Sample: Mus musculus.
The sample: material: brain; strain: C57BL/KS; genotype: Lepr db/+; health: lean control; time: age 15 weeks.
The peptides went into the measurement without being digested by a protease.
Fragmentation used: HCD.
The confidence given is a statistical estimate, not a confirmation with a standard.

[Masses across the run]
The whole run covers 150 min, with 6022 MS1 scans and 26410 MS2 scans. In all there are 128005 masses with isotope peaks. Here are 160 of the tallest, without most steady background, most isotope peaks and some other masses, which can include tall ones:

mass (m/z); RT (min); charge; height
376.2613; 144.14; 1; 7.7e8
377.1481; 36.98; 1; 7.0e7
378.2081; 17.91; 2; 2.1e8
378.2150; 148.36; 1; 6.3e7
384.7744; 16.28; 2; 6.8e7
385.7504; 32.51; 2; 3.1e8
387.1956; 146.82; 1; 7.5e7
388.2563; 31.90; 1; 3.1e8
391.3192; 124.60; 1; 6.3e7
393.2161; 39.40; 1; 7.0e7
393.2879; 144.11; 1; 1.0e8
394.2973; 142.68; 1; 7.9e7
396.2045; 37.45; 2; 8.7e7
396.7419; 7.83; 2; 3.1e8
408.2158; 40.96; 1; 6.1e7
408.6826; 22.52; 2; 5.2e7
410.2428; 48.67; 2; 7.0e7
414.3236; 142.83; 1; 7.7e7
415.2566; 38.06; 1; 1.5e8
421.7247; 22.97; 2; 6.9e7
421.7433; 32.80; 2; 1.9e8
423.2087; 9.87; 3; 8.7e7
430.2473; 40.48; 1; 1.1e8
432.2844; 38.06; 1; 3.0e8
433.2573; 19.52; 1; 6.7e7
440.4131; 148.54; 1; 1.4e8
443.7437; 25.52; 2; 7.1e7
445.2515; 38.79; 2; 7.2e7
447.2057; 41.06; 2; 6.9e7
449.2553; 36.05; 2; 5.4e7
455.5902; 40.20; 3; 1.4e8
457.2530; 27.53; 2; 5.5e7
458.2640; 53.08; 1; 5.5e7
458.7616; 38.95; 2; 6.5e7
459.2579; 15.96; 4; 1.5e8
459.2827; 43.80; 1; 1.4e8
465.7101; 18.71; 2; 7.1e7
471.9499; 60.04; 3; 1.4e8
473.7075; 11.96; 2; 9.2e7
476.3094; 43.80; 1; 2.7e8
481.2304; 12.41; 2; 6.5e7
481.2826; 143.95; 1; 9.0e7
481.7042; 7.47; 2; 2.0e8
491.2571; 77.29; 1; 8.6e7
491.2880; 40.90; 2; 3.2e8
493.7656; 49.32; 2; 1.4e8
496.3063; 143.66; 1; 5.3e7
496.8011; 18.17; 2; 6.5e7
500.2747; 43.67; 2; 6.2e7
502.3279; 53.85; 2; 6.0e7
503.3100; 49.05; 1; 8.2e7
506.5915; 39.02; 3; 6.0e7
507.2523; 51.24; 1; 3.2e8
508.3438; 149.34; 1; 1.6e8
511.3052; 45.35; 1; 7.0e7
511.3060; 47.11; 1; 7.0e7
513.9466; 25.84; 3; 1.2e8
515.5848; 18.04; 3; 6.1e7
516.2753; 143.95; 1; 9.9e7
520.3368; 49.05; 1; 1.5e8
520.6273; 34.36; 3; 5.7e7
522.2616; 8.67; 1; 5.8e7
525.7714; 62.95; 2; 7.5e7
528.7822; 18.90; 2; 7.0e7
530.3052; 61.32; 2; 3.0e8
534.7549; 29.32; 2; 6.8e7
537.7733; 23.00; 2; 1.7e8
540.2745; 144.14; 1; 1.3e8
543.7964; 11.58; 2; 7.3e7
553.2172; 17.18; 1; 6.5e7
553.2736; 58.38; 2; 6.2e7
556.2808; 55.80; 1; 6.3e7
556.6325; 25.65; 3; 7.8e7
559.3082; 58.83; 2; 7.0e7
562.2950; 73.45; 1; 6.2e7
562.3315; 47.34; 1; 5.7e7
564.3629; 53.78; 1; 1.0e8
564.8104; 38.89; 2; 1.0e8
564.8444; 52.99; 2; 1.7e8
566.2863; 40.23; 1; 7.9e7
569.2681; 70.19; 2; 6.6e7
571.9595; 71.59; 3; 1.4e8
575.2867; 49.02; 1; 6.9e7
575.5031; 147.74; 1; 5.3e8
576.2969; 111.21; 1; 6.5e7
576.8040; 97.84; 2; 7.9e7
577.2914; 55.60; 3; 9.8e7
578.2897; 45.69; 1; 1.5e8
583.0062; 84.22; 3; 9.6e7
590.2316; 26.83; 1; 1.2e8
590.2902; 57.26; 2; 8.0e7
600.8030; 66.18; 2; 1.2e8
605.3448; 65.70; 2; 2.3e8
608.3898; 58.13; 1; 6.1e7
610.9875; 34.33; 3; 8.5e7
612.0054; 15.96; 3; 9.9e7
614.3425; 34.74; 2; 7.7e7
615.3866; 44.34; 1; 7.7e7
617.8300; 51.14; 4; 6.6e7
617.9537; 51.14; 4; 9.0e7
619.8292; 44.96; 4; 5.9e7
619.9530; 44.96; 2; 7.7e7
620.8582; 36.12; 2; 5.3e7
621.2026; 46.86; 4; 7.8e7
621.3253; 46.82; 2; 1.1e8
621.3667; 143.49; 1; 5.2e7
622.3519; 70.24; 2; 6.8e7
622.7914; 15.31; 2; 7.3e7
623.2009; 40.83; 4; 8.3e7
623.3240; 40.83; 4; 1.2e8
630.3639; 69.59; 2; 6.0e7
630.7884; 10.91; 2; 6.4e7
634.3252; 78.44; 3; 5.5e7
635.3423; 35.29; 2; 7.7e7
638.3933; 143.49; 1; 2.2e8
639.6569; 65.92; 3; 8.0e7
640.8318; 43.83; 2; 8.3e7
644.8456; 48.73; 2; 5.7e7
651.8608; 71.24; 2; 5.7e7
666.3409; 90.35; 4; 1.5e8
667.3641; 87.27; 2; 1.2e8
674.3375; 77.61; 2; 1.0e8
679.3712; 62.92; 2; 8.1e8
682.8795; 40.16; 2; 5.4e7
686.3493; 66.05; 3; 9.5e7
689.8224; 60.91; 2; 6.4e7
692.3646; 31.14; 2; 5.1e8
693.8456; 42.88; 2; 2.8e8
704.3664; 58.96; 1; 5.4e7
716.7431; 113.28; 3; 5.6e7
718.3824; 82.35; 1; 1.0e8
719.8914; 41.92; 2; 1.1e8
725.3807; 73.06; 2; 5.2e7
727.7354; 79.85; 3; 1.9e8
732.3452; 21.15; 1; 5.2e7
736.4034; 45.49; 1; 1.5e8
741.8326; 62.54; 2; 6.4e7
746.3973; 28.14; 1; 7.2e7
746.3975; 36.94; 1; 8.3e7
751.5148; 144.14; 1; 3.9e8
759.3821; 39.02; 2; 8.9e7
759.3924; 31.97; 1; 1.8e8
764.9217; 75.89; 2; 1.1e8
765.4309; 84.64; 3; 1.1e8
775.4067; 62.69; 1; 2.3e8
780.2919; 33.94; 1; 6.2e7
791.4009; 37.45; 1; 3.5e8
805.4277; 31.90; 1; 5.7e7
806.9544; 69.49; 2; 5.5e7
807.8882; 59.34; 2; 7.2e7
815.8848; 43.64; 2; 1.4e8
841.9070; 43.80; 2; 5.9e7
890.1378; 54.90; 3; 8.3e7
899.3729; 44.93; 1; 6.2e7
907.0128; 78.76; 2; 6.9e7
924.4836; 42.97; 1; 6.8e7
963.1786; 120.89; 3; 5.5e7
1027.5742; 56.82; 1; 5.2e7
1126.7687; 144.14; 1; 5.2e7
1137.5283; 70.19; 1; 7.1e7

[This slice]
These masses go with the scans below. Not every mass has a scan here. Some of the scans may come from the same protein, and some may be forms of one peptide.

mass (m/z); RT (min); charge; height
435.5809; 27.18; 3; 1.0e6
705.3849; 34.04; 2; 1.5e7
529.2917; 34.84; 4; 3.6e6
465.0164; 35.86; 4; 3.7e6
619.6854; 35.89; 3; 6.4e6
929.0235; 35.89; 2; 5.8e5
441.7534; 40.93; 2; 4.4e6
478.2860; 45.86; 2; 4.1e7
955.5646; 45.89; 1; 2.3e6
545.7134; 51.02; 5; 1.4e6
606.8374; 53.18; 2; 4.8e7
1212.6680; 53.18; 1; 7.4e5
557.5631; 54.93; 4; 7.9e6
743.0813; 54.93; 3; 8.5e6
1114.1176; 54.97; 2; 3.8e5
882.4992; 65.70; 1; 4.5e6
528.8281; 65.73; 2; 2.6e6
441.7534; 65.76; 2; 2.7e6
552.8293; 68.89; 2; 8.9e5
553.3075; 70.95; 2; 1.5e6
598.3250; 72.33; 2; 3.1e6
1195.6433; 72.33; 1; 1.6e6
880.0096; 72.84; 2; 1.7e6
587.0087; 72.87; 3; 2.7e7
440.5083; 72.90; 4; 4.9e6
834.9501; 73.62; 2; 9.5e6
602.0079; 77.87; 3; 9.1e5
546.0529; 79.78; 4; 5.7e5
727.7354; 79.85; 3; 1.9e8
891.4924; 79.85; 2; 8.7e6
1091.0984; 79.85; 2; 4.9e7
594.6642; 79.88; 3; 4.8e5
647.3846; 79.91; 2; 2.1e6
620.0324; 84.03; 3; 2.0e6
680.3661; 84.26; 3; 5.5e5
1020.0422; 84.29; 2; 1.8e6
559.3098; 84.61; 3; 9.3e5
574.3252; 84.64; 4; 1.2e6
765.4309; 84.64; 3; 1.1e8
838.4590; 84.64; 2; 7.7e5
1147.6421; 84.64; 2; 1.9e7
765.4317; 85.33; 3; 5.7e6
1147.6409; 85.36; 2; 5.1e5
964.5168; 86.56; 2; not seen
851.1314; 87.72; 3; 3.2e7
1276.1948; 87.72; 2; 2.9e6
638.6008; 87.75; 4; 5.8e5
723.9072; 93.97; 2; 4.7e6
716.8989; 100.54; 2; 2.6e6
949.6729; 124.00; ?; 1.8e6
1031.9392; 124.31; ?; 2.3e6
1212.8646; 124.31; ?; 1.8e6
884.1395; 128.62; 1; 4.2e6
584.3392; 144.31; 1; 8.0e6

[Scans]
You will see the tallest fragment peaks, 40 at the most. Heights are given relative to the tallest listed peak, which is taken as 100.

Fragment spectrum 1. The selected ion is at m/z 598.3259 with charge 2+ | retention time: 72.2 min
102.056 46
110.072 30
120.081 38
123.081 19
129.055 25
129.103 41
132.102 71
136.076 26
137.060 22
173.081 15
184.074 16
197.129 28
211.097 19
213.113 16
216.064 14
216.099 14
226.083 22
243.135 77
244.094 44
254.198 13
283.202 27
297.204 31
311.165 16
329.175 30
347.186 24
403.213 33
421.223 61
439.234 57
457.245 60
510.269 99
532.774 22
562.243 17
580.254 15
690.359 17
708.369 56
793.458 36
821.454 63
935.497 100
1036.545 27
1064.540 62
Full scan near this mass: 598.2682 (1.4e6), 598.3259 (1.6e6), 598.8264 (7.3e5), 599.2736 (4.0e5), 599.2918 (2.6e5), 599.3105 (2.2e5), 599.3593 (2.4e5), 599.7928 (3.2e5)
Ions assigned:
  935.497 b8
  510.269 b4
  243.135 y2-H2O
  132.102 y1
  821.454 b7
  1064.540 b9
  708.369 b6
  102.056 Imm-E
  793.458 a7
  1036.545 a9
  532.774 b9++
  690.359 b6-H2O
Best candidate: [Gln->pyro-Glu]-QELRPTLNEL, 0.99
Protein: Cytochrome c oxidase subunit 5A, mitochondrial (Cox5a, P12787)

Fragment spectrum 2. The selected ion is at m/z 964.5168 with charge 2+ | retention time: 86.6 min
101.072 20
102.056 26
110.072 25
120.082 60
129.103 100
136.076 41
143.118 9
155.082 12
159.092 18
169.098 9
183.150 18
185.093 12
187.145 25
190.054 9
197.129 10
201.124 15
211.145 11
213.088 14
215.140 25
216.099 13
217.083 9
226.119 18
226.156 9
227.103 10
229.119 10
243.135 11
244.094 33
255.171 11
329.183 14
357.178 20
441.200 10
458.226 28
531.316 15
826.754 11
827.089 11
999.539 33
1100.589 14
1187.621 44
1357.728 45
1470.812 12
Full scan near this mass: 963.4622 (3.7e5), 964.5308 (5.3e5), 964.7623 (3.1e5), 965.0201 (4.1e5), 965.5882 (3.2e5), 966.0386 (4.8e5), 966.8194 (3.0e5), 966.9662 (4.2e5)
Ions assigned:
  1357.728 y13
  1187.621 y11
  999.539 y9
  458.226 b4
  102.056 Imm-E
  215.140 b2
  187.145 a2
  357.178 internal-LNE
  531.316 y5
  329.183 b3
  1100.589 y10
  1470.812 y14
  441.200 b4-NH3
  197.129 b2-H2O
Best candidate: TLNELGISTPEELGLDKV, 0.90
Protein: Cytochrome c oxidase subunit 5A, mitochondrial (Cox5a, P12787)

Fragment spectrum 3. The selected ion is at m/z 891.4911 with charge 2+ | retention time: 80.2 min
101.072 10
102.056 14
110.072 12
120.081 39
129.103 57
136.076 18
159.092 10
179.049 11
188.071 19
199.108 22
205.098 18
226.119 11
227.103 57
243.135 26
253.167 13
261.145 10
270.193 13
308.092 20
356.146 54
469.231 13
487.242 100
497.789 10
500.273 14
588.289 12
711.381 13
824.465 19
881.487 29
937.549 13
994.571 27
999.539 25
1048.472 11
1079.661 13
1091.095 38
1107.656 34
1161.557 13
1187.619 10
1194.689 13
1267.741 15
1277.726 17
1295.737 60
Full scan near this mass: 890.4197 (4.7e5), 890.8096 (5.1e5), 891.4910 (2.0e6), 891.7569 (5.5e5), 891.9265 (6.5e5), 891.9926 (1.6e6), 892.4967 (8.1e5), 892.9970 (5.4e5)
Ions assigned:
  487.242 y4
  1295.737 b12
  227.103 internal-PE
  356.146 internal-PEE
  1107.656 b10
  994.571 b9
  243.135 y2-H2O
  199.108 internal-PT
  824.465 b7
  1277.726 b12-H2O
  1267.741 a12
  102.056 Imm-E
  937.549 b8
  253.167 b2-NH3
  469.231 y4-H2O
  1079.661 a10
  1194.689 b11
  270.193 b2
  588.289 y5
  261.145 y2
  497.789 b9++
Best candidate: LRPTLNELGISTPEEL, 0.99
Protein: Cytochrome c oxidase subunit 5A, mitochondrial (Cox5a, P12787)

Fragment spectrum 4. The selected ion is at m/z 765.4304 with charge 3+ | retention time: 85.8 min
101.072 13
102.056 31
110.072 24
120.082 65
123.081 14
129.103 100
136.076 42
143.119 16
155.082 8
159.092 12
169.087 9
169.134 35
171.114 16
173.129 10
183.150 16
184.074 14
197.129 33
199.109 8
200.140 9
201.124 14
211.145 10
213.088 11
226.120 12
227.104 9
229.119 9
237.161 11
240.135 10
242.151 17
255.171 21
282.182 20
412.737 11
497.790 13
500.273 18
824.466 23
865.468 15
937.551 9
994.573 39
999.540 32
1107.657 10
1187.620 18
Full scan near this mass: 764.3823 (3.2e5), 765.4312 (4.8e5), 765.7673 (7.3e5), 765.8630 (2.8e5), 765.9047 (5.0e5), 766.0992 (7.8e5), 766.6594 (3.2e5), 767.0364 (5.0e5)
Compared with scan 2, this peptide measures about 366.25 Da heavier. Recurring here: scan 2's y9 and y11. Moved by the same mass: that scan's b4 to 824.466 (b7 here).
Ions assigned:
  994.573 b9
  999.540 y9
  102.056 Imm-E
  824.466 b7
  1187.620 y11
  500.273 y9++
  497.790 b9++
  412.737 b7++
  1107.657 b10
  937.551 b8
Best candidate: LRPTLNELGISTPEELGLDKV, 0.90
Protein: Cytochrome c oxidase subunit 5A, mitochondrial (Cox5a, P12787)

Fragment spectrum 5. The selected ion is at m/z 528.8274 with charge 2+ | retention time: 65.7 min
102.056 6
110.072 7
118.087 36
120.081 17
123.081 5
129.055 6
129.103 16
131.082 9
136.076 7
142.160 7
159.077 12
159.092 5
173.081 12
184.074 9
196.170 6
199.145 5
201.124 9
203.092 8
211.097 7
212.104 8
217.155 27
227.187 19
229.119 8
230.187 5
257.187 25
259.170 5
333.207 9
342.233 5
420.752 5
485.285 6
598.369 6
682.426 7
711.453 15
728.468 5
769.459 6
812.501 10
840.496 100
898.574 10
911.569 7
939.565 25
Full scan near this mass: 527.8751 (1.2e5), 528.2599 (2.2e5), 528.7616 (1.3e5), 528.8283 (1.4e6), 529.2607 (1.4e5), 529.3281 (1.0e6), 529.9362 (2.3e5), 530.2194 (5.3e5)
Ions assigned:
  840.496 b8
  118.087 y1
  217.155 y2
  939.565 b9
  711.453 b7
  159.077 b2
  812.501 a8
  898.574 y8
  131.082 a2
  201.124 internal-EV-CO
  212.104 b3-H2O
  229.119 internal-EV
  911.569 a9
  485.285 b5
  598.369 b6
  102.056 Imm-E
  420.752 b8++
  199.145 y2-H2O
  728.468 y6
Best candidate: ASAVRILEVV, 0.99
Protein: Cytochrome c oxidase subunit 5A, mitochondrial (Cox5a, P12787)

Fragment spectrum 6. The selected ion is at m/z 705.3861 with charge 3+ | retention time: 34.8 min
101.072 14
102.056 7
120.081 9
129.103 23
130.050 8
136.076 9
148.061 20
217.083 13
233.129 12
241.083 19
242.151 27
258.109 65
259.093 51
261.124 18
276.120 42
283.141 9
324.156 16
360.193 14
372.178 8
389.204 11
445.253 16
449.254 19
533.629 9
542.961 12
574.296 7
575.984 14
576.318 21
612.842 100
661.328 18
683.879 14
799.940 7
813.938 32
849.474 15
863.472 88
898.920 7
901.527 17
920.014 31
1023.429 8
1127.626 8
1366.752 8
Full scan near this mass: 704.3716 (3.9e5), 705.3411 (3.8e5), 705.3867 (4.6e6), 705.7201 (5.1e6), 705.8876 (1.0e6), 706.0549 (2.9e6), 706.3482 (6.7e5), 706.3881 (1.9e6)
Ions assigned:
  863.472 b15++
  258.109 y2-H2O
  259.093 y2-NH3
  276.120 y2
  813.938 b14++
  920.014 b16++
  242.151 internal-IQ
  148.061 y1
  261.124 internal-YP
  101.072 Imm-Q
  360.193 internal-PYV
  683.879 b12++
  233.129 internal-YP-CO
  389.204 y3
  136.076 Imm-Y
  372.178 y3-NH3
  1366.752 b12
  130.050 y1-H2O
  102.056 Imm-E
Best candidate: VKDKAGPHKEIYPYVIQE, 0.90
Protein: Cytochrome c oxidase subunit 5A, mitochondrial (Cox5a, P12787)

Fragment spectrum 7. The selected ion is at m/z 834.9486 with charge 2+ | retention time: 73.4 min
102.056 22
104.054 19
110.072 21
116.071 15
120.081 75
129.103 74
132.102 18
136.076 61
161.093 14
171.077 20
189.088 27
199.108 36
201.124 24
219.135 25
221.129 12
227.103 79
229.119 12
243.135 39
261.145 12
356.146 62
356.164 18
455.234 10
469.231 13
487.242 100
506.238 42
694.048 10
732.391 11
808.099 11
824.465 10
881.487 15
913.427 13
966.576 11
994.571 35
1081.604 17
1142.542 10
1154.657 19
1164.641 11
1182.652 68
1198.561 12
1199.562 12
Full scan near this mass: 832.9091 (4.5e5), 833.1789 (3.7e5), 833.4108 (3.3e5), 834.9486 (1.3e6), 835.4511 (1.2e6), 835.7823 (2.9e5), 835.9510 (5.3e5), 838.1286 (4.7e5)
Relative to scan 3, this peptide measures about 113.08 Da lighter. Recurring here: scan 3's y2 and y4. Moved by the same mass: scan 3's b8 to 824.465 (b7 here), b9 to 881.487 (b8 here), b10 to 994.571 (b9 here), b11 to 1081.604 (b10 here), b12 to 1182.652 (b11 here).
Ions assigned:
  487.242 y4
  1182.652 b11
  356.146 internal-PEE
  243.135 y2-H2O
  994.571 b9
  102.056 Imm-E
  1154.657 a11
  132.102 y1
  1081.604 b10
  881.487 b8
  469.231 y4-H2O
  261.145 y2
  966.576 a9
  1164.641 b11-H2O
  824.465 b7
Best candidate: RPTLNELGISTPEEL, 0.99
Protein: Cytochrome c oxidase subunit 5A, mitochondrial (Cox5a, P12787)

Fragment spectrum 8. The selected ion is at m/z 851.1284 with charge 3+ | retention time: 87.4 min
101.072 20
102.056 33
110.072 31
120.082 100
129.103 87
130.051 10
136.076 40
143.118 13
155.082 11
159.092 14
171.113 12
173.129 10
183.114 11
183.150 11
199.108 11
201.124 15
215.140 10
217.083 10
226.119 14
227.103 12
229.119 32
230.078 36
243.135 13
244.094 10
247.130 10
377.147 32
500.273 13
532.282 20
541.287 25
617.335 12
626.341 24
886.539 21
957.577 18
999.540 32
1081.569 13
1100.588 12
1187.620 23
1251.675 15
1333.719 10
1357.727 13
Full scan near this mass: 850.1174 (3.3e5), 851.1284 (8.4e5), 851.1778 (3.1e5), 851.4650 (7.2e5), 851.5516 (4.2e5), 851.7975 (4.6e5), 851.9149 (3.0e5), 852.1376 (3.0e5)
Against scan 4, this peptide measures about 257.09 Da heavier. The peaks in common include scan 4's y9, y9++ and y11. Shifted by that mass, divided by the ion's charge: scan 4's b7 to 1081.569 (b9 here), b7++ to 541.287 (b9++ here), b9 to 1251.675 (b11 here), b9++ to 626.341 (b11++ here).
Ions assigned:
  102.056 Imm-E
  999.540 y9
  541.287 b9++
  626.341 b11++
  1187.620 y11
  101.072 a1
  532.282 b9-H2O++
  1251.675 b11
  500.273 y9++
  1081.569 b9
  1357.727 y13
  1100.588 y10
  617.335 b11-H2O++
Best candidate: QELRPTLNELGISTPEELGLDKV, 0.90
Protein: Cytochrome c oxidase subunit 5A, mitochondrial (Cox5a, P12787)

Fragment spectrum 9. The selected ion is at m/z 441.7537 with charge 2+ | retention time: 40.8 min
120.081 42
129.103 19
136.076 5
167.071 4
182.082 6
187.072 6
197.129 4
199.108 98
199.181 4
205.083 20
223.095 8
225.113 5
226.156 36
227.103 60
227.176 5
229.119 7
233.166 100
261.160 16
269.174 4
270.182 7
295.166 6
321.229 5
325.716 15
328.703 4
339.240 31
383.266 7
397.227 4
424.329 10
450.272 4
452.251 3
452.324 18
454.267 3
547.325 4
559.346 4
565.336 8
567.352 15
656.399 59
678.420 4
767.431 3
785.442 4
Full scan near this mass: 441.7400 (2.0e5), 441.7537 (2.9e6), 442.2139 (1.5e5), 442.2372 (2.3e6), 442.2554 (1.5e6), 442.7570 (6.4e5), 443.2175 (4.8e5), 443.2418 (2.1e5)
Ions assigned:
  199.108 a2
  227.103 b2
  656.399 y6
  226.156 internal-PK
  339.240 internal-PKI
  205.083 y2
  452.324 internal-PKII
  567.352 internal-PKIID
  565.336 b5
  229.119 internal-ID
  187.072 y2-H2O
  227.176 internal-II
  678.420 b6
  328.703 y6++
  785.442 y7
  559.346 y5
  199.181 internal-II-CO
  397.227 b7++
  547.325 b5-H2O
  452.251 b4
  767.431 y7-H2O
Best candidate: PEPKIIDA, 0.99
Protein: Cytochrome c oxidase subunit 5A, mitochondrial (Cox5a, P12787)

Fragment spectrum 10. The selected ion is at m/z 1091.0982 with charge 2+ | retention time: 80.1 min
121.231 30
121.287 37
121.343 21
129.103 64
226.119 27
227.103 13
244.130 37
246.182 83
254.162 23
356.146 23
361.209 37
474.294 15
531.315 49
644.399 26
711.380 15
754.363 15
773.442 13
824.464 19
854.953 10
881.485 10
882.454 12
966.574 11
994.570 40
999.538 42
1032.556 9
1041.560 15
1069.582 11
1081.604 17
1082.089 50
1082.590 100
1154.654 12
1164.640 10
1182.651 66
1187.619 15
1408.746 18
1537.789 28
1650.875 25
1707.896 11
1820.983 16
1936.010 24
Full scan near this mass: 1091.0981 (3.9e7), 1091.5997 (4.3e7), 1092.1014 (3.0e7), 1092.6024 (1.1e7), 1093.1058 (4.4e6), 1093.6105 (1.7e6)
Relative to scan 4, this peptide measures about 113.09 Da lighter. The peaks in common include that scan's y9 and y11. Shifted by that mass: scan 4's b7 to 711.380 (b6 here), b8 to 824.464 (b7 here), b9 to 881.485 (b8 here), b10 to 994.570 (b9 here).
Ions assigned:
  1082.590 prec-NH3++
  246.182 y2
  1182.651 b11
  1082.089 prec-H2O++
  531.315 y5
  999.538 y9
  994.570 b9
  244.130 internal-DK
  361.209 y3
  1537.789 b14
  644.399 y6
  1650.875 b15
  1936.010 b18
  254.162 b2
  356.146 internal-PEE
  824.464 b7
  1408.746 b13
  1081.604 b10
  1820.983 b17
  711.380 b6
  474.294 y4
  1187.619 y11
  773.442 y7
  227.103 internal-PE
  1154.654 a11
  1707.896 b16
  966.574 a9
  881.485 b8
  1164.640 b11-H2O
  1032.556 b19++
Best candidate: RPTLNELGISTPEELGLDKV, 0.99
Protein: Cytochrome c oxidase subunit 5A, mitochondrial (Cox5a, P12787)

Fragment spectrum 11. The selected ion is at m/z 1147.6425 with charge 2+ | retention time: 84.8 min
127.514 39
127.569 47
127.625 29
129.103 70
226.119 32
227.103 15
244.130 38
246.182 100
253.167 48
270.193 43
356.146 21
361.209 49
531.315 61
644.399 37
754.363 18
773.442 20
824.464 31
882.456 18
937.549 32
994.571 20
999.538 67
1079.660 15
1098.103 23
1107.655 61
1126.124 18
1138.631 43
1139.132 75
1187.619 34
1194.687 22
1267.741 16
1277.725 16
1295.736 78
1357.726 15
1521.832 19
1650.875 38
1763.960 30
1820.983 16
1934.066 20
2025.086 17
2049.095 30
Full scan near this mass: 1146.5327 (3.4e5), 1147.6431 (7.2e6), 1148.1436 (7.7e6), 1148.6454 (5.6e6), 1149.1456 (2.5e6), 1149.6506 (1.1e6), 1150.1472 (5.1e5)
The same neutral mass as scan 4, in a different charge state. The peaks in common include that scan's b7, b8, b9, b10, y9 and y11.
Ions assigned:
  246.182 y2
  1295.736 b12
  1139.132 prec-NH3++
  999.538 y9
  1107.655 b10
  531.315 y5
  361.209 y3
  253.167 b2-NH3
  270.193 b2
  1138.631 prec-H2O++
  244.130 internal-DK
  1650.875 b15
  644.399 y6
  1187.619 y11
  937.549 b8
  824.464 b7
  1763.960 b16
  2049.095 b19
  1194.687 b11
  356.146 internal-PEE
  1934.066 b18
  773.442 y7
  994.571 b9
  1521.832 b14
  2025.086 y19
  1820.983 b17
  1267.741 a12
  1277.725 b12-H2O
  1357.726 y13
  1079.660 a10
  227.103 internal-PE
Best candidate: LRPTLNELGISTPEELGLDKV, 0.99
Protein: Cytochrome c oxidase subunit 5A, mitochondrial (Cox5a, P12787)

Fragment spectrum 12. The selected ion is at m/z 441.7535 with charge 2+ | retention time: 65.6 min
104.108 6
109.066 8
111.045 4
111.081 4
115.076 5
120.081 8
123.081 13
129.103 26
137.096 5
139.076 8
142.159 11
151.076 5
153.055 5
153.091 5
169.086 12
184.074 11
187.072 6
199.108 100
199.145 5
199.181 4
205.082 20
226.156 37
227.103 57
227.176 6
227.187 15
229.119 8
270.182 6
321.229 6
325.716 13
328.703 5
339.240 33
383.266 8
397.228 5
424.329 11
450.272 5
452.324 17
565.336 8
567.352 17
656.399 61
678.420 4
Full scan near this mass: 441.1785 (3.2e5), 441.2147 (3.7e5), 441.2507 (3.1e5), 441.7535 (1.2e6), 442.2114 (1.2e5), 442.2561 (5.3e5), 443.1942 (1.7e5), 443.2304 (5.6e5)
Same precursor as scan 9, but 25 min later. Shared peaks include scan 9's b2, b5, b6, b7++, y2, y6 and y6++.
Ions assigned:
  199.108 a2
  656.399 y6
  227.103 b2
  226.156 internal-PK
  339.240 internal-PKI
  205.082 y2
  452.324 internal-PKII
  567.352 internal-PKIID
  565.336 b5
  229.119 internal-ID
  187.072 y2-H2O
  227.176 internal-II
  397.228 b7++
  328.703 y6++
  199.181 internal-II-CO
  678.420 b6
Best candidate: PEPKIIDA, 0.95
Protein: Cytochrome c oxidase subunit 5A, mitochondrial (Cox5a, P12787)

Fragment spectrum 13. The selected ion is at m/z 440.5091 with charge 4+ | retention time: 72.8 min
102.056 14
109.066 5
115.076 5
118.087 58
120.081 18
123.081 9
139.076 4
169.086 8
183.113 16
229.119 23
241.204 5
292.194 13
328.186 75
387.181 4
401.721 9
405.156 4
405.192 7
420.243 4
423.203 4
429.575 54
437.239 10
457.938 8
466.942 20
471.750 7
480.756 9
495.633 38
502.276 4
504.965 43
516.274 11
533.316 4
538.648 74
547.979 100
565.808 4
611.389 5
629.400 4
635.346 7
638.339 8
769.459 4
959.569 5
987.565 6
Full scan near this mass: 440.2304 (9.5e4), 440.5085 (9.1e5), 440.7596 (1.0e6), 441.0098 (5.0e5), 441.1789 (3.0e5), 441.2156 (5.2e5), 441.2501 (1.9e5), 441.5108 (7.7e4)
Ions assigned:
  547.979 b14+++
  328.186 b5++
  118.087 y1
  429.575 b11+++
  504.965 b13+++
  229.119 y2-H2O
  120.081 Imm-F
  102.056 Imm-E
  516.274 b9++
  437.239 b7++
  401.721 b6++
  480.756 b8++
  638.339 b5-NH3
  635.346 b11-NH3++
  471.750 b8-H2O++
  611.389 y5-H2O
  565.808 b10++
  629.400 y5
Best candidate: RRLNDFASAVRILEV, 0.99
Protein: Cytochrome c oxidase subunit 5A, mitochondrial (Cox5a, P12787)

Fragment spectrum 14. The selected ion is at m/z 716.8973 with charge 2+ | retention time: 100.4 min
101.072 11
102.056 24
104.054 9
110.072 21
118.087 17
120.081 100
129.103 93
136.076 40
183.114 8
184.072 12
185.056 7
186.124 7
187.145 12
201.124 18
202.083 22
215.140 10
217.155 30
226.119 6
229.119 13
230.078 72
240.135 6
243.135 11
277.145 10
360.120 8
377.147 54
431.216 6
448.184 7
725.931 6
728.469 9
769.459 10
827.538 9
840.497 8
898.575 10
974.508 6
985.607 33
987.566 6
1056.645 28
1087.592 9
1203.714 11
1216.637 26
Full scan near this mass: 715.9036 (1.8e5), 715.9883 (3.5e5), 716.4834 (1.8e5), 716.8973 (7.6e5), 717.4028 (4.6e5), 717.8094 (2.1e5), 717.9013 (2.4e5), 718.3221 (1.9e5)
Relative to scan 5, this peptide measures about 376.14 Da heavier. Shared peaks include scan 5's y1, y2, y6 and y8. Moved by the same mass: that scan's b6 to 974.508 (b9 here), b7 to 1087.592 (b10 here), b8 to 1216.637 (b11 here).
Ions assigned:
  120.081 Imm-F
  230.078 b2
  377.147 b3
  985.607 y9
  217.155 y2
  1056.645 y10
  1216.637 b11
  102.056 Imm-E
  202.083 a2
  201.124 internal-EV-CO
  118.087 y1
  229.119 internal-EV
  243.135 internal-LE
  1203.714 y11
  215.140 internal-LE-CO
  898.575 y8
  728.469 y6
  827.538 y7
  1087.592 b10
  360.120 b3-NH3
  448.184 b4
  974.508 b9
  431.216 b8++
Best candidate: NDFASAVRILEVV, 0.99
Protein: Cytochrome c oxidase subunit 5A, mitochondrial (Cox5a, P12787)

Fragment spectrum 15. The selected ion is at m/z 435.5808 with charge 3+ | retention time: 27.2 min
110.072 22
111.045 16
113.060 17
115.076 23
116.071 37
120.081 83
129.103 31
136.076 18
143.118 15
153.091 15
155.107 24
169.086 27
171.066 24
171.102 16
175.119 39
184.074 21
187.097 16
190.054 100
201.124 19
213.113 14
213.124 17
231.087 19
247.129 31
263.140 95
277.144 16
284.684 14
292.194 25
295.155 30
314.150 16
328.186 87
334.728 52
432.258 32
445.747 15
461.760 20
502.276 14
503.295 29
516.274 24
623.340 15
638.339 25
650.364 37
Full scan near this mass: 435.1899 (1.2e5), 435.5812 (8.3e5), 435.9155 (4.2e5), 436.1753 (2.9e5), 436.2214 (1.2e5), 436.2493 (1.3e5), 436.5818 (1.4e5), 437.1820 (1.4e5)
Against scan 13, this peptide measures about 454.29 Da lighter. Shared peaks include that scan's b5++ and b9++. Moved by the same mass: that scan's y5 to 175.119 (y1 here).
Ions assigned:
  328.186 b5++
  120.081 Imm-F
  175.119 y1
  650.364 y6
  432.258 y4
  503.295 y5
  638.339 b5-NH3
  516.274 b9++
Best candidate: RRLNDFASAVR, 0.99
Protein: Cytochrome c oxidase subunit 5A, mitochondrial (Cox5a, P12787)

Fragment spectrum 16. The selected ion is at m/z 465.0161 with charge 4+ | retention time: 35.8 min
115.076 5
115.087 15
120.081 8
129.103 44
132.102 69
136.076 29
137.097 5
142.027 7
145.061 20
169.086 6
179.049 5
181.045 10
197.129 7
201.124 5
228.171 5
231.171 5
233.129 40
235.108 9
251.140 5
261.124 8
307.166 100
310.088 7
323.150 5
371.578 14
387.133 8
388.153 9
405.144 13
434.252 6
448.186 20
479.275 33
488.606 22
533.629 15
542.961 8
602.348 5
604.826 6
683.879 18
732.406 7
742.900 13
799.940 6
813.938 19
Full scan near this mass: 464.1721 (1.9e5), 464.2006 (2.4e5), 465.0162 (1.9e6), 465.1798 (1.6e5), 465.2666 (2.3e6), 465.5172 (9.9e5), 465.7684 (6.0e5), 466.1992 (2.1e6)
Against scan 6, this peptide measures about 257.10 Da lighter. Recurring here: scan 6's b12++ and b14++. Moved by the same mass: scan 6's y3 to 132.102 (y1 here).
Ions assigned:
  132.102 y1
  136.076 Imm-Y
  488.606 b13+++
  813.938 b14++
  683.879 b12++
  542.961 b14+++
  732.406 b13++
  231.171 y2
  228.171 b2
  602.348 b11++
Best candidate: VKDKAGPHKEIYPYVI, 0.90
Protein: Cytochrome c oxidase subunit 5A, mitochondrial (Cox5a, P12787)

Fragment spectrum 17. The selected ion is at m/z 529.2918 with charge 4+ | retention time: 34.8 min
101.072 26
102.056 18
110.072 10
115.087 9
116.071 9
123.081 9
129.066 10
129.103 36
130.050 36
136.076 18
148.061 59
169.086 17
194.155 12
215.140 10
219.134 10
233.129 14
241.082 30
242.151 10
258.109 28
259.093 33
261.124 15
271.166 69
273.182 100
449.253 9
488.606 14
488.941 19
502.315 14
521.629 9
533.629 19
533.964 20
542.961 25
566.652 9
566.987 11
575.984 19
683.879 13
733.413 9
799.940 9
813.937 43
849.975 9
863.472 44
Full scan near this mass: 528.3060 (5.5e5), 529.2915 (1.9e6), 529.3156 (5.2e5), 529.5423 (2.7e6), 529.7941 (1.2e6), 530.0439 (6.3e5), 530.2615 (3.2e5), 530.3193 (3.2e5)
Same neutral mass as scan 6, in a different charge state and at about the same time. Recurring here: that scan's b12++, b14++, b15++ and y1.
Ions assigned:
  148.061 y1
  863.472 b15++
  813.937 b14++
  130.050 y1-H2O
  259.093 y2-NH3
  258.109 y2-H2O
  101.072 Imm-Q
  542.961 b14+++
  575.984 b15+++
  488.941 b13+++ 13C
  102.056 Imm-E
  136.076 Imm-Y
  488.606 b13+++
  683.879 b12++
  110.072 Imm-H
Best candidate: VKDKAGPHKEIYPYVIQE, 0.90
Protein: Cytochrome c oxidase subunit 5A, mitochondrial (Cox5a, P12787)

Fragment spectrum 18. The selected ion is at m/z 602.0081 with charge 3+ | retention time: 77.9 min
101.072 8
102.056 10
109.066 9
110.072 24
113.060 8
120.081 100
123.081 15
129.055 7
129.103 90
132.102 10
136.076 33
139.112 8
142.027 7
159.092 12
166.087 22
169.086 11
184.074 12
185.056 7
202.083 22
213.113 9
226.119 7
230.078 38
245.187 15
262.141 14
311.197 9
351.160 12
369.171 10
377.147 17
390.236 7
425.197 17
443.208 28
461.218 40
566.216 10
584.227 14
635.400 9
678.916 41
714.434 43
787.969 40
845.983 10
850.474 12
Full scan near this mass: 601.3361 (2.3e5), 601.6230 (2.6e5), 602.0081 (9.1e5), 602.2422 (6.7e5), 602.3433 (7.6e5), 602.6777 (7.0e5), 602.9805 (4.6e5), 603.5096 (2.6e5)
Ions assigned:
  120.081 Imm-F
  129.103 y1-H2O
  714.434 y13++
  678.916 y12++
  787.969 y14++
  230.078 b2
  202.083 a2
  377.147 b3
  262.141 y2
  102.056 Imm-E
  635.400 y11++
  390.236 y3
Best candidate: NDFASAVRILEVVKDK, 0.90
Protein: Cytochrome c oxidase subunit 5A, mitochondrial (Cox5a, P12787)

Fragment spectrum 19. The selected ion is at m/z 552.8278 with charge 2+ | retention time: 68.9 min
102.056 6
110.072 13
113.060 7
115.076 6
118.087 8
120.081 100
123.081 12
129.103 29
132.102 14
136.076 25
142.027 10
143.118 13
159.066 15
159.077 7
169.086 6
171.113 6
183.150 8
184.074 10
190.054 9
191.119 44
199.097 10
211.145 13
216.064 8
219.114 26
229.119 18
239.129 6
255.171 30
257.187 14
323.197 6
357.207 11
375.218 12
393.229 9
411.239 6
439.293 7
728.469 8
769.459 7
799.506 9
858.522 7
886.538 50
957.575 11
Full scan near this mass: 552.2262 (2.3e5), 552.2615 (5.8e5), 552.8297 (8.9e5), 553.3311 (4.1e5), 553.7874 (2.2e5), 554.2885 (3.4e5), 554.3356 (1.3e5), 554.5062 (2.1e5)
Ions assigned:
  120.081 Imm-F
  886.538 y8
  191.119 a2
  219.114 b2
  229.119 y2-H2O
  143.118 internal-AV-CO
  957.575 y9
  799.506 y7
  118.087 y1
  728.469 y6
  858.522 b8
  159.077 internal-AS
  102.056 Imm-E
  171.113 internal-AV
Best candidate: FASAVRILEV, 0.99
Protein: Cytochrome c oxidase subunit 5A, mitochondrial (Cox5a, P12787)

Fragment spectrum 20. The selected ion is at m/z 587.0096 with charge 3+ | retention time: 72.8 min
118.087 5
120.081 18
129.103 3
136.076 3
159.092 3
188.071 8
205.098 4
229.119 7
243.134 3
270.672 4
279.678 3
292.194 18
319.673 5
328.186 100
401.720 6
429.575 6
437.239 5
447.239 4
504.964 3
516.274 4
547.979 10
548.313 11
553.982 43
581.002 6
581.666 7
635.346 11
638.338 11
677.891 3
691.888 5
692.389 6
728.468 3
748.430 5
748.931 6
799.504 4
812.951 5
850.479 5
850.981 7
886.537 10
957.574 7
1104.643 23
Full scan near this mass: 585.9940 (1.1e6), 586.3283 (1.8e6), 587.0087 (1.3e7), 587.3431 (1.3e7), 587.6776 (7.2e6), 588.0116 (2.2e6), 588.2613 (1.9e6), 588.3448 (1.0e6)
Same neutral mass as scan 13, in a different charge state and at about the same time. The peaks in common include that scan's b5++, b6++, b7++, b9++ and y1.
Ions assigned:
  328.186 b5++
  1104.643 y10
  120.081 Imm-F
  635.346 b11-NH3++
  638.338 b5-NH3
  886.537 y8
  229.119 y2-H2O
  957.574 y9
  401.720 b6++
  581.002 prec-H2O+++
  748.931 b13-NH3++ 13C
  692.389 b12-NH3++ 13C
  812.951 b14-NH3++
  691.888 b12-NH3++
  118.087 y1
  437.239 b7++
  319.673 b5-NH3++
  748.430 b13-NH3++
  516.274 b9++
  799.504 y7
  270.672 b4++
  728.468 y6
  243.134 internal-LE
Best candidate: RRLNDFASAVRILEV, 0.99
Protein: Cytochrome c oxidase subunit 5A, mitochondrial (Cox5a, P12787)

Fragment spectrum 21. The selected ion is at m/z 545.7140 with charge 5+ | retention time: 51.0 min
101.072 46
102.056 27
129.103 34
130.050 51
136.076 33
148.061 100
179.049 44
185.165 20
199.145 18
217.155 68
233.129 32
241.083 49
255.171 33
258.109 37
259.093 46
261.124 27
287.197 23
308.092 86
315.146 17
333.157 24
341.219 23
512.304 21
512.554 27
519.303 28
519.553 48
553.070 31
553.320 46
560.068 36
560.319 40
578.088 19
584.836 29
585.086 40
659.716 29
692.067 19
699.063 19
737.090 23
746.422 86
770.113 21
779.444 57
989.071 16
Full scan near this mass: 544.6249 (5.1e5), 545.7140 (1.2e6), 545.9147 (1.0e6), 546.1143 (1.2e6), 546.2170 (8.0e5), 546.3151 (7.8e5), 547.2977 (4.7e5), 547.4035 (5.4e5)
Relative to scan 17, this peptide measures about 610.40 Da heavier. Recurring here: scan 17's y1. Moved by the same mass, divided by the ion's charge: that scan's b12++ to 989.071 (b17++ here), b13+++ to 692.067 (b18+++ here), b14+++ to 746.422 (b19+++ here), b15+++ to 779.444 (b20+++ here).
Ions assigned:
  148.061 y1
  746.422 b19+++
  779.444 b20+++
  130.050 y1-H2O
  259.093 y2-NH3
  101.072 Imm-Q
  258.109 y2-H2O
  136.076 Imm-Y
  659.716 b17+++
  102.056 Imm-E
  341.219 internal-VIQ
  692.067 b18+++
  989.071 b17++
Best candidate: RILEVVKDKAGPHKEIYPYVIQE, 0.60
Protein: Cytochrome c oxidase subunit 5A, mitochondrial (Cox5a, P12787), if the peptide is right

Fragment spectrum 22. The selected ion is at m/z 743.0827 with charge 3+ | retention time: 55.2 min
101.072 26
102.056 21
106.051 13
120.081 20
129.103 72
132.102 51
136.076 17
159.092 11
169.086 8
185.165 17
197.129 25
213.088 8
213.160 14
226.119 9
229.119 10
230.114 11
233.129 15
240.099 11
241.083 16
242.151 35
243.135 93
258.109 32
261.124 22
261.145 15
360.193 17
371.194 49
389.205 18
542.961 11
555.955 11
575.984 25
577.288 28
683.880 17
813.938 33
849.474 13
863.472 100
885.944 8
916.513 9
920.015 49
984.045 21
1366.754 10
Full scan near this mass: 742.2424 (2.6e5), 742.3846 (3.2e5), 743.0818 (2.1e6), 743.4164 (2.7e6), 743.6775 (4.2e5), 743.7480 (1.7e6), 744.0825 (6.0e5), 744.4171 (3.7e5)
Against scan 17, the neutral mass is about 113.09 Da heavier. The peaks in common include scan 17's b12++, b14++ and b15++. Shifted by that mass: that scan's y1 to 261.145 (y2 here).
Ions assigned:
  863.472 b15++
  243.135 y2-H2O
  132.102 y1
  920.015 b16++
  371.194 y3-H2O
  242.151 internal-IQ
  813.938 b14++
  258.109 internal-QE
  101.072 Imm-Q
  261.124 internal-YP
  102.056 Imm-E
  984.045 b17++
  389.205 y3
  185.165 internal-VI-CO
  360.193 internal-PYV
  136.076 Imm-Y
  683.880 b12++
  261.145 y2
  233.129 internal-YP-CO
  213.160 internal-VI
  230.114 internal-QE-CO
  240.099 internal-QE-H2O
  1366.754 b12
  226.119 internal-AGP
Best candidate: VKDKAGPHKEIYPYVIQEL, 0.90
Protein: Cytochrome c oxidase subunit 5A, mitochondrial (Cox5a, P12787)

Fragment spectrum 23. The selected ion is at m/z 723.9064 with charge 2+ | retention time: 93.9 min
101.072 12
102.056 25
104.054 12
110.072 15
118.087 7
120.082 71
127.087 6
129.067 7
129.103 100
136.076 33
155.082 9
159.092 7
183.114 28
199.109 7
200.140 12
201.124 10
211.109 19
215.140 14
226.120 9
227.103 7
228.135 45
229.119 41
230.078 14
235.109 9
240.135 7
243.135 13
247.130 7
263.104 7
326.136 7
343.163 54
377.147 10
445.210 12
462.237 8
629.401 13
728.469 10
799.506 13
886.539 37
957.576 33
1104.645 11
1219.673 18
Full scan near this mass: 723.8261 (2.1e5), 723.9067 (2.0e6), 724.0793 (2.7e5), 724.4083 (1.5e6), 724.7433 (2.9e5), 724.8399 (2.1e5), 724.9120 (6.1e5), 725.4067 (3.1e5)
Relative to scan 20, the neutral mass is about 312.21 Da lighter. The peaks in common include scan 20's y1, y6, y7, y8, y9 and y10.
Ions assigned:
  120.082 Imm-F
  343.163 b3
  228.135 b2
  229.119 y2-H2O
  886.539 y8
  957.576 y9
  102.056 Imm-E
  211.109 b2-NH3
  1219.673 y11
  230.078 internal-ND
  215.140 internal-LE-CO
  799.506 y7
  243.135 internal-LE
  629.401 y5
  200.140 a2
  1104.645 y10
  377.147 internal-NDF
  728.469 y6
  235.109 internal-DF-CO
  326.136 b3-NH3
  263.104 internal-DF
  118.087 y1
  247.130 y2
Best candidate: LNDFASAVRILEV, 0.99
Protein: Cytochrome c oxidase subunit 5A, mitochondrial (Cox5a, P12787)

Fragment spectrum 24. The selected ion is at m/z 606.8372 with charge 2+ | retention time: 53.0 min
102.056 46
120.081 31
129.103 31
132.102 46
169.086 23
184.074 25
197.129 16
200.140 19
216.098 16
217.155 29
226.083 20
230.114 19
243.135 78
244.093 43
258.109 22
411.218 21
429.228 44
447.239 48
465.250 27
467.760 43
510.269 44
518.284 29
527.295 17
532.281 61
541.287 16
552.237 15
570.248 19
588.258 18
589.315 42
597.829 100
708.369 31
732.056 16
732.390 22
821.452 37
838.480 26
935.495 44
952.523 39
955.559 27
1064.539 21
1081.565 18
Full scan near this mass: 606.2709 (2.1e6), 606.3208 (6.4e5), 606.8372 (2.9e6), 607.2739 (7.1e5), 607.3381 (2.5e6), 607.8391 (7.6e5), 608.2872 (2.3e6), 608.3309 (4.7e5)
Against scan 1, this peptide measures about 17.02 Da heavier. Recurring here: that scan's y1. Moved by the same mass, divided by the ion's charge: that scan's b4 to 527.295, b7 to 838.480, b8 to 952.523, b9 to 1081.565, b9++ to 541.287.
Ions assigned:
  597.829 prec-H2O++
  243.135 y2-H2O
  532.281 b9-H2O++
  132.102 y1
  102.056 Imm-E
  510.269 b4-NH3
  935.495 b8-NH3
  467.760 b8-H2O++
  244.093 internal-NE
  589.315 y5
  952.523 b8
  821.452 b7-NH3
  708.369 b6-NH3
  955.559 y8
  838.480 b7
  258.109 b2
  1064.539 b9-NH3
  226.083 internal-NE-H2O
  230.114 a2
  1081.565 b9
  527.295 b4
  216.098 internal-NE-CO
  541.287 b9++
Best candidate: QELRPTLNEL, 0.99
Protein: Cytochrome c oxidase subunit 5A, mitochondrial (Cox5a, P12787)

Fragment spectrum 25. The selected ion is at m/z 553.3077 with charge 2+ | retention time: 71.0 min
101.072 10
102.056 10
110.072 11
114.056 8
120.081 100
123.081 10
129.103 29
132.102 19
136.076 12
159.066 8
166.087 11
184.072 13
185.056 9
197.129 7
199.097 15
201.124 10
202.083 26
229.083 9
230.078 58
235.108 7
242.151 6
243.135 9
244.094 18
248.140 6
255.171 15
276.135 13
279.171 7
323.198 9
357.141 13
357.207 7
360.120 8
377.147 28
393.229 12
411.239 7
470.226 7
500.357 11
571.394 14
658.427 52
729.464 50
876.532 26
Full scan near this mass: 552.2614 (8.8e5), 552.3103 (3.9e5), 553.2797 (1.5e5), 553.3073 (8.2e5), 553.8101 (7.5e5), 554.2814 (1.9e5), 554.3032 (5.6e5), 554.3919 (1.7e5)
Compared with scan 14, the neutral mass is about 327.18 Da lighter. The peaks in common include that scan's b2 and b3. Shifted by that mass: scan 14's y7 to 500.357 (y4 here), y8 to 571.394 (y5 here), y9 to 658.427 (y6 here), y10 to 729.464 (y7 here), y11 to 876.532 (y8 here).
Ions assigned:
  120.081 Imm-F
  230.078 b2
  658.427 y6
  729.464 y7
  377.147 b3
  876.532 y8
  202.083 a2
  132.102 y1
  571.394 y5
  500.357 y4
  360.120 b3-NH3
Best candidate: NDFASAVRIL, 0.99
Protein: Cytochrome c oxidase subunit 5A, mitochondrial (Cox5a, P12787)

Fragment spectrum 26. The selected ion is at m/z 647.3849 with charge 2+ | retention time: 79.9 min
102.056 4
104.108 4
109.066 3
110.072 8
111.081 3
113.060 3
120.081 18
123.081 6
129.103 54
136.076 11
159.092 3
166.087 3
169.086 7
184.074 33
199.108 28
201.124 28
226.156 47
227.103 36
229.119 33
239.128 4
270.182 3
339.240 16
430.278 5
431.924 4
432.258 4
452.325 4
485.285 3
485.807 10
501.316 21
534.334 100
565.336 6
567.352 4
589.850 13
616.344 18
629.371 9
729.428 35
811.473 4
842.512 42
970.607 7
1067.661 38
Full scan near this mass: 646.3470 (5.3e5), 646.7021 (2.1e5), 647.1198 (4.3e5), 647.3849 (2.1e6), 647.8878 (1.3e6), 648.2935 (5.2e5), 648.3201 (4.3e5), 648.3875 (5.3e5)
Relative to scan 9, this peptide measures about 411.26 Da heavier. Recurring here: scan 9's b2 and b5. Moved by the same mass, divided by the ion's charge: scan 9's y2 to 616.344 (y6 here), y5 to 970.607 (y9 here), y6 to 1067.661 (y10 here), y6++ to 534.334 (y10++ here).
Ions assigned:
  534.334 y10++
  226.156 internal-PK
  842.512 y8
  1067.661 y10
  227.103 b2
  729.428 y7
  229.119 internal-ID
  199.108 a2
  201.124 internal-ID-CO
  501.316 y5
  616.344 y6
  339.240 internal-PKI
  589.850 y11-H2O++
  485.807 y9++
  970.607 y9
  565.336 b5
  430.278 y4
  102.056 Imm-E
  567.352 internal-PKIID
  452.325 internal-PKII
Best candidate: PEPKIIDAALRA, 0.99
Protein: Cytochrome c oxidase subunit 5A, mitochondrial (Cox5a, P12787)

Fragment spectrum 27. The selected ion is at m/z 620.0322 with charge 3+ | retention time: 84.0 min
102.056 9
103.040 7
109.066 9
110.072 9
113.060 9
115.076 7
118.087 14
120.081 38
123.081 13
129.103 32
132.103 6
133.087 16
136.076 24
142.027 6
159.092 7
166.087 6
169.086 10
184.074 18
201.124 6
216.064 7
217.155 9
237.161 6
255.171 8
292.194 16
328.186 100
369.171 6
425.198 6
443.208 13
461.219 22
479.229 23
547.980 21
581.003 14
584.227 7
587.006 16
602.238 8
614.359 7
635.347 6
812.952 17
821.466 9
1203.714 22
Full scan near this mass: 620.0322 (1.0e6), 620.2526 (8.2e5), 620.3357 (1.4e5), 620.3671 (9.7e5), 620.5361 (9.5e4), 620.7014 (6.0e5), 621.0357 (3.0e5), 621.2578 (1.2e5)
Compared with scan 20, this peptide measures about 99.07 Da heavier. Recurring here: scan 20's b5++ and y1. Moved by the same mass: that scan's y10 to 1203.714 (y11 here).
Ions assigned:
  328.186 b5++
  120.081 Imm-F
  1203.714 y11
  812.952 b14-NH3++
  118.087 y1
  821.466 b14++
  217.155 y2
  102.056 Imm-E
  614.359 prec-NH3+++
  635.347 b11-NH3++
Best candidate: RRLNDFASAVRILEVV, 0.60
Protein: Cytochrome c oxidase subunit 5A, mitochondrial (Cox5a, P12787), if the peptide is right

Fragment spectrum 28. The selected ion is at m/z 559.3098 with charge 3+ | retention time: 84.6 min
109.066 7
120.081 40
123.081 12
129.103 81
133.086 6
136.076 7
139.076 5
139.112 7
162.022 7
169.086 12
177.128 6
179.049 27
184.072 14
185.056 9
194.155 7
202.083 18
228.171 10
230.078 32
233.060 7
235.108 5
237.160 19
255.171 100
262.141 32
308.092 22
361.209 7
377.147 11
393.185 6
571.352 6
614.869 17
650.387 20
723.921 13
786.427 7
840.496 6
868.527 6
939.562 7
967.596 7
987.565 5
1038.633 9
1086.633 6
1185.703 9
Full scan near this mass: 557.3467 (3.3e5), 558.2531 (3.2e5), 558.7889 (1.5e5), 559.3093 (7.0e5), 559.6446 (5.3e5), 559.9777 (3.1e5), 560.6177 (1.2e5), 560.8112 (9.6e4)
Compared with scan 18, this peptide measures about 128.09 Da lighter. The peaks in common include that scan's b2 and b3. Shifted by that mass, divided by the ion's charge: that scan's y3 to 262.141 (y2 here), y11++ to 571.352 (y10++ here), y12++ to 614.869 (y11++ here), y13++ to 650.387 (y12++ here), y14++ to 723.921 (y13++ here).
Ions assigned:
  120.081 Imm-F
  262.141 y2
  230.078 b2
  650.387 y12++
  202.083 a2
  614.869 y11++
  723.921 y13++
  377.147 b3
  361.209 y3
  571.352 y10++
Best candidate: NDFASAVRILEVVKD, 0.90
Protein: Cytochrome c oxidase subunit 5A, mitochondrial (Cox5a, P12787)

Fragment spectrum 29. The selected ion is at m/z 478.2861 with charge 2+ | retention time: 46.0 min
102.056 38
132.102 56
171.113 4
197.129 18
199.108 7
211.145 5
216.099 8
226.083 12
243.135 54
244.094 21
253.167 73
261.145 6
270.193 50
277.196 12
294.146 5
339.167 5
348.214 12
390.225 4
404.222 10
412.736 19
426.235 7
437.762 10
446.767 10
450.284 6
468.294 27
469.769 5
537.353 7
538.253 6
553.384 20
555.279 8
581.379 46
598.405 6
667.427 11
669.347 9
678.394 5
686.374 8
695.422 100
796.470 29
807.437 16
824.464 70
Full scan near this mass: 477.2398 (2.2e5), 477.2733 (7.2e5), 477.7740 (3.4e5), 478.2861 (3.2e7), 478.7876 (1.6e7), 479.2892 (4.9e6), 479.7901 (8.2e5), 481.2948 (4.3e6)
Relative to scan 24, the neutral mass is about 257.10 Da lighter. Shared peaks include that scan's y1. Moved by the same mass, divided by the ion's charge: that scan's b4 to 270.193 (b2 here), b7 to 581.379 (b5 here), b8 to 695.422 (b6 here), b9 to 824.464 (b7 here), b9++ to 412.736 (b7++ here).
Ions assigned:
  695.422 b6
  253.167 b2-NH3
  824.464 b7
  132.102 y1
  243.135 y2-H2O
  270.193 b2
  581.379 b5
  102.056 Imm-E
  796.470 a7
  468.294 b4
  244.094 internal-NE
  553.384 a5
  412.736 b7++
  807.437 b7-NH3
  348.214 b6++
  226.083 internal-NE-H2O
  667.427 a6
  404.222 b7-NH3++
  669.347 y6-NH3
  686.374 y6
  216.099 internal-NE-CO
  555.279 internal-PTLNE
  426.235 internal-PTLN
  199.108 internal-PT
  261.145 y2
  450.284 b4-H2O
  469.769 prec-NH3++
  678.394 b6-NH3
  171.113 internal-PT-CO
Best candidate: LRPTLNEL, 0.95
Protein: Cytochrome c oxidase subunit 5A, mitochondrial (Cox5a, P12787)

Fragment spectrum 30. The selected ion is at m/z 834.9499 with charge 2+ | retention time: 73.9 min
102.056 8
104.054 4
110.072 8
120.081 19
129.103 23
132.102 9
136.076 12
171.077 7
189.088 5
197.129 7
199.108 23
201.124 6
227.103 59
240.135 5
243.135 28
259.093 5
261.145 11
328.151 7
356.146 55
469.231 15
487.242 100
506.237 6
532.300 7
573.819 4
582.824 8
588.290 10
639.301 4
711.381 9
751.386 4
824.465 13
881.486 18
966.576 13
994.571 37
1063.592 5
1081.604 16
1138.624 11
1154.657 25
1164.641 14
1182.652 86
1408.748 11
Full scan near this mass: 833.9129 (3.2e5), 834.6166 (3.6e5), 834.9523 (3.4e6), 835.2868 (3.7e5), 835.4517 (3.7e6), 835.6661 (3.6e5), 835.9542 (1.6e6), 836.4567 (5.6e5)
The same precursor as scan 7. Shared peaks include that scan's b7, b8, b9, b10, b11, y1, y2 and y4.
Ions assigned:
  487.242 y4
  1182.652 b11
  227.103 internal-PE
  356.146 internal-PEE
  994.571 b9
  243.135 y2-H2O
  1154.657 a11
  199.108 internal-PT
  881.486 b8
  1081.604 b10
  469.231 y4-H2O
  1164.641 b11-H2O
  966.576 a9
  824.465 b7
  1408.748 b13
  261.145 y2
  588.290 y5
  132.102 y1
  711.381 b6
  102.056 Imm-E
  582.824 b11-H2O++
  328.151 internal-TPE
  532.300 b10-H2O++
  171.077 internal-ST-H2O
  201.124 internal-IS
  1063.592 b10-H2O
  259.093 internal-EE
  189.088 internal-ST
Best candidate: RPTLNELGISTPEEL, 0.99
Protein: Cytochrome c oxidase subunit 5A, mitochondrial (Cox5a, P12787)

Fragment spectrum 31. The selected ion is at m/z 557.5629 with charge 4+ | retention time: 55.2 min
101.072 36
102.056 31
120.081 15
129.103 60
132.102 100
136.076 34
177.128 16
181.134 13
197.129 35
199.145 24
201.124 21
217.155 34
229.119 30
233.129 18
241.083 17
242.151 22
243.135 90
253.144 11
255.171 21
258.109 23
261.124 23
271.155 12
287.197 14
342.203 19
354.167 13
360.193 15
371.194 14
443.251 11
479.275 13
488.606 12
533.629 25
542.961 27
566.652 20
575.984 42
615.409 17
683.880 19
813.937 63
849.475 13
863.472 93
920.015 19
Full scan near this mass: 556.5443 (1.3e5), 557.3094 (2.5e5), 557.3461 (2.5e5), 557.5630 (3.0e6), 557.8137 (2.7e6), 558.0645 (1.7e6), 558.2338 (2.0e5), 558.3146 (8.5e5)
Same neutral mass as scan 22, in a different charge state and at about the same time. The peaks in common include scan 22's b12++, b14++, b15++, b16++ and y1.
Ions assigned:
  132.102 y1
  863.472 b15++
  243.135 y2-H2O
  813.937 b14++
  575.984 b15+++
  101.072 Imm-Q
  136.076 Imm-Y
  102.056 Imm-E
  542.961 b14+++
  258.109 internal-QE
  261.124 internal-YP
  242.151 internal-IQ
  683.880 b12++
  920.015 b16++
  233.129 internal-YP-CO
  360.193 internal-PYV
  371.194 y3-H2O
  488.606 b13+++
Best candidate: VKDKAGPHKEIYPYVIQEL, 0.90
Protein: Cytochrome c oxidase subunit 5A, mitochondrial (Cox5a, P12787)

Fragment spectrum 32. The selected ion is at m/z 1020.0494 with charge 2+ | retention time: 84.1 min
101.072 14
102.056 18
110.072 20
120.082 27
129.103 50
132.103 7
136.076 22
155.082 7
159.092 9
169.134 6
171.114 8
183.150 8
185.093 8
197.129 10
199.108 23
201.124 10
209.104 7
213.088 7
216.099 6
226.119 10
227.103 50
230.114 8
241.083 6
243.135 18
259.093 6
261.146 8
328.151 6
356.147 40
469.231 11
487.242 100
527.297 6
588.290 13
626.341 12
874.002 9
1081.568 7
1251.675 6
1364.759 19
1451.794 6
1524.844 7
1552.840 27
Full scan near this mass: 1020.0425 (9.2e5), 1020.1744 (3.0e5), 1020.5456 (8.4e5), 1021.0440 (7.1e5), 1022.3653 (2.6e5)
Compared with scan 3, this peptide measures about 257.12 Da heavier. Shared peaks include that scan's y2, y4 and y5. Moved by the same mass, divided by the ion's charge: scan 3's b2 to 527.297 (b4 here), b7 to 1081.568 (b9 here), b9 to 1251.675 (b11 here), b9++ to 626.341 (b11++ here), b10 to 1364.759 (b12 here).
Ions assigned:
  487.242 y4
  227.103 internal-PE
  356.147 internal-PEE
  1552.840 b14
  199.108 internal-PT
  1364.759 b12
  102.056 Imm-E
  243.135 y2-H2O
  101.072 a1
  588.290 y5
  626.341 b11++
  469.231 y4-H2O
  201.124 internal-IS
  171.114 internal-LG
  230.114 a2
  261.146 y2
  132.103 y1
  1081.568 b9
  1524.844 a14
  527.297 b4
  1251.675 b11
  1451.794 b13
  328.151 internal-TPE
  241.083 b2-NH3
  259.093 internal-EE
Best candidate: QELRPTLNELGISTPEEL, 0.90
Protein: Cytochrome c oxidase subunit 5A, mitochondrial (Cox5a, P12787)

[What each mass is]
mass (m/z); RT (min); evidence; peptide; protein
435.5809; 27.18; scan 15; RRLNDFASAVR; Cox5a
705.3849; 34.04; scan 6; VKDKAGPHKEIYPYVIQE; Cox5a
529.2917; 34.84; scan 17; VKDKAGPHKEIYPYVIQE; Cox5a
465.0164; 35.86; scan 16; VKDKAGPHKEIYPYVI; Cox5a
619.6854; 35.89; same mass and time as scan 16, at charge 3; VKDKAGPHKEIYPYVI; Cox5a
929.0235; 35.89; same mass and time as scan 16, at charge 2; VKDKAGPHKEIYPYVI; Cox5a
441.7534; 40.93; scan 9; PEPKIIDA; Cox5a
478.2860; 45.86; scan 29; LRPTLNEL; Cox5a
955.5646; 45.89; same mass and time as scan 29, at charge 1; LRPTLNEL; Cox5a
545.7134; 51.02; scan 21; RILEVVKDKAGPHKEIYPYVIQE (uncertain); Cox5a, if the peptide is right
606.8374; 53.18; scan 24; QELRPTLNEL; Cox5a
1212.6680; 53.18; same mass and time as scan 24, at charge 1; QELRPTLNEL; Cox5a
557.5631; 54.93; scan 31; VKDKAGPHKEIYPYVIQEL; Cox5a
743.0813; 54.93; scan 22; VKDKAGPHKEIYPYVIQEL; Cox5a
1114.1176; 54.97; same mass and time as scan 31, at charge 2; VKDKAGPHKEIYPYVIQEL; Cox5a
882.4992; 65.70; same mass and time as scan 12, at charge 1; PEPKIIDA; Cox5a
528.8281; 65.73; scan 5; ASAVRILEVV; Cox5a
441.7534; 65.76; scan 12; PEPKIIDA; Cox5a
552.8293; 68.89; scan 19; FASAVRILEV; Cox5a
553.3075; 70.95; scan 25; NDFASAVRIL; Cox5a
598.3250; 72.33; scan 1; [Gln->pyro-Glu]-QELRPTLNEL; Cox5a
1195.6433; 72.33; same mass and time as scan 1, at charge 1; [Gln->pyro-Glu]-QELRPTLNEL; Cox5a
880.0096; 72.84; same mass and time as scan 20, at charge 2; RRLNDFASAVRILEV; Cox5a
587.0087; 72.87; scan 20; RRLNDFASAVRILEV; Cox5a
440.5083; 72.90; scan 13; RRLNDFASAVRILEV; Cox5a
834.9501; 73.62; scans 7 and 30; RPTLNELGISTPEEL; Cox5a
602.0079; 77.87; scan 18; NDFASAVRILEVVKDK; Cox5a
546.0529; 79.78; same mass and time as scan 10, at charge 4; RPTLNELGISTPEELGLDKV; Cox5a
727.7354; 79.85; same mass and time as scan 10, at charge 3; RPTLNELGISTPEELGLDKV; Cox5a
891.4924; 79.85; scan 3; LRPTLNELGISTPEEL; Cox5a
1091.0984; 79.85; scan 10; RPTLNELGISTPEELGLDKV; Cox5a
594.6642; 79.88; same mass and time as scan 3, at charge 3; LRPTLNELGISTPEEL; Cox5a
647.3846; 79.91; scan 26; PEPKIIDAALRA; Cox5a
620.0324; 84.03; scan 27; RRLNDFASAVRILEVV (uncertain); Cox5a, if the peptide is right
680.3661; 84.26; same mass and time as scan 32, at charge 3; QELRPTLNELGISTPEEL; Cox5a
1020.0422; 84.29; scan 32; QELRPTLNELGISTPEEL; Cox5a
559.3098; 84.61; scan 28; NDFASAVRILEVVKD; Cox5a
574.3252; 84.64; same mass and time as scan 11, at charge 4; LRPTLNELGISTPEELGLDKV; Cox5a
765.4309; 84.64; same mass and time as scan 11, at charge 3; LRPTLNELGISTPEELGLDKV; Cox5a
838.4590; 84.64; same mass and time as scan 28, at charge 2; NDFASAVRILEVVKD; Cox5a
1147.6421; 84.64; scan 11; LRPTLNELGISTPEELGLDKV; Cox5a
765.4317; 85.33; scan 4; LRPTLNELGISTPEELGLDKV; Cox5a
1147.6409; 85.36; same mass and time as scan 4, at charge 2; LRPTLNELGISTPEELGLDKV; Cox5a
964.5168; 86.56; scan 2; TLNELGISTPEELGLDKV; Cox5a
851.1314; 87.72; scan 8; QELRPTLNELGISTPEELGLDKV; Cox5a
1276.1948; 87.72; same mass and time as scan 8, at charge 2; QELRPTLNELGISTPEELGLDKV; Cox5a
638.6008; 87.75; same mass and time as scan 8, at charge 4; QELRPTLNELGISTPEELGLDKV; Cox5a
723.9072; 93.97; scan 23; LNDFASAVRILEV; Cox5a
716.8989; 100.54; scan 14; NDFASAVRILEVV; Cox5a
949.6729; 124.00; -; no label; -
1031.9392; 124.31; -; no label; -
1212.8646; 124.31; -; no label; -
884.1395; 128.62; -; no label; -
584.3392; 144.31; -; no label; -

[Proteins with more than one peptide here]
- Scans 1, 2, 3, 4, 5, 6, 7, 8, 9, 10, 11, 12, 13, 14, 15, 16, 17, 18, 19, 20, 22, 23, 24, 25, 26, 28, 29, 30, 31 and 32: 23 peptides of Cytochrome c oxidase subunit 5A, mitochondrial (Cox5a, P12787). These scans cover residues 80-91 and 93-146 of its 146 residues. Scans 21 and 27 may belong here too.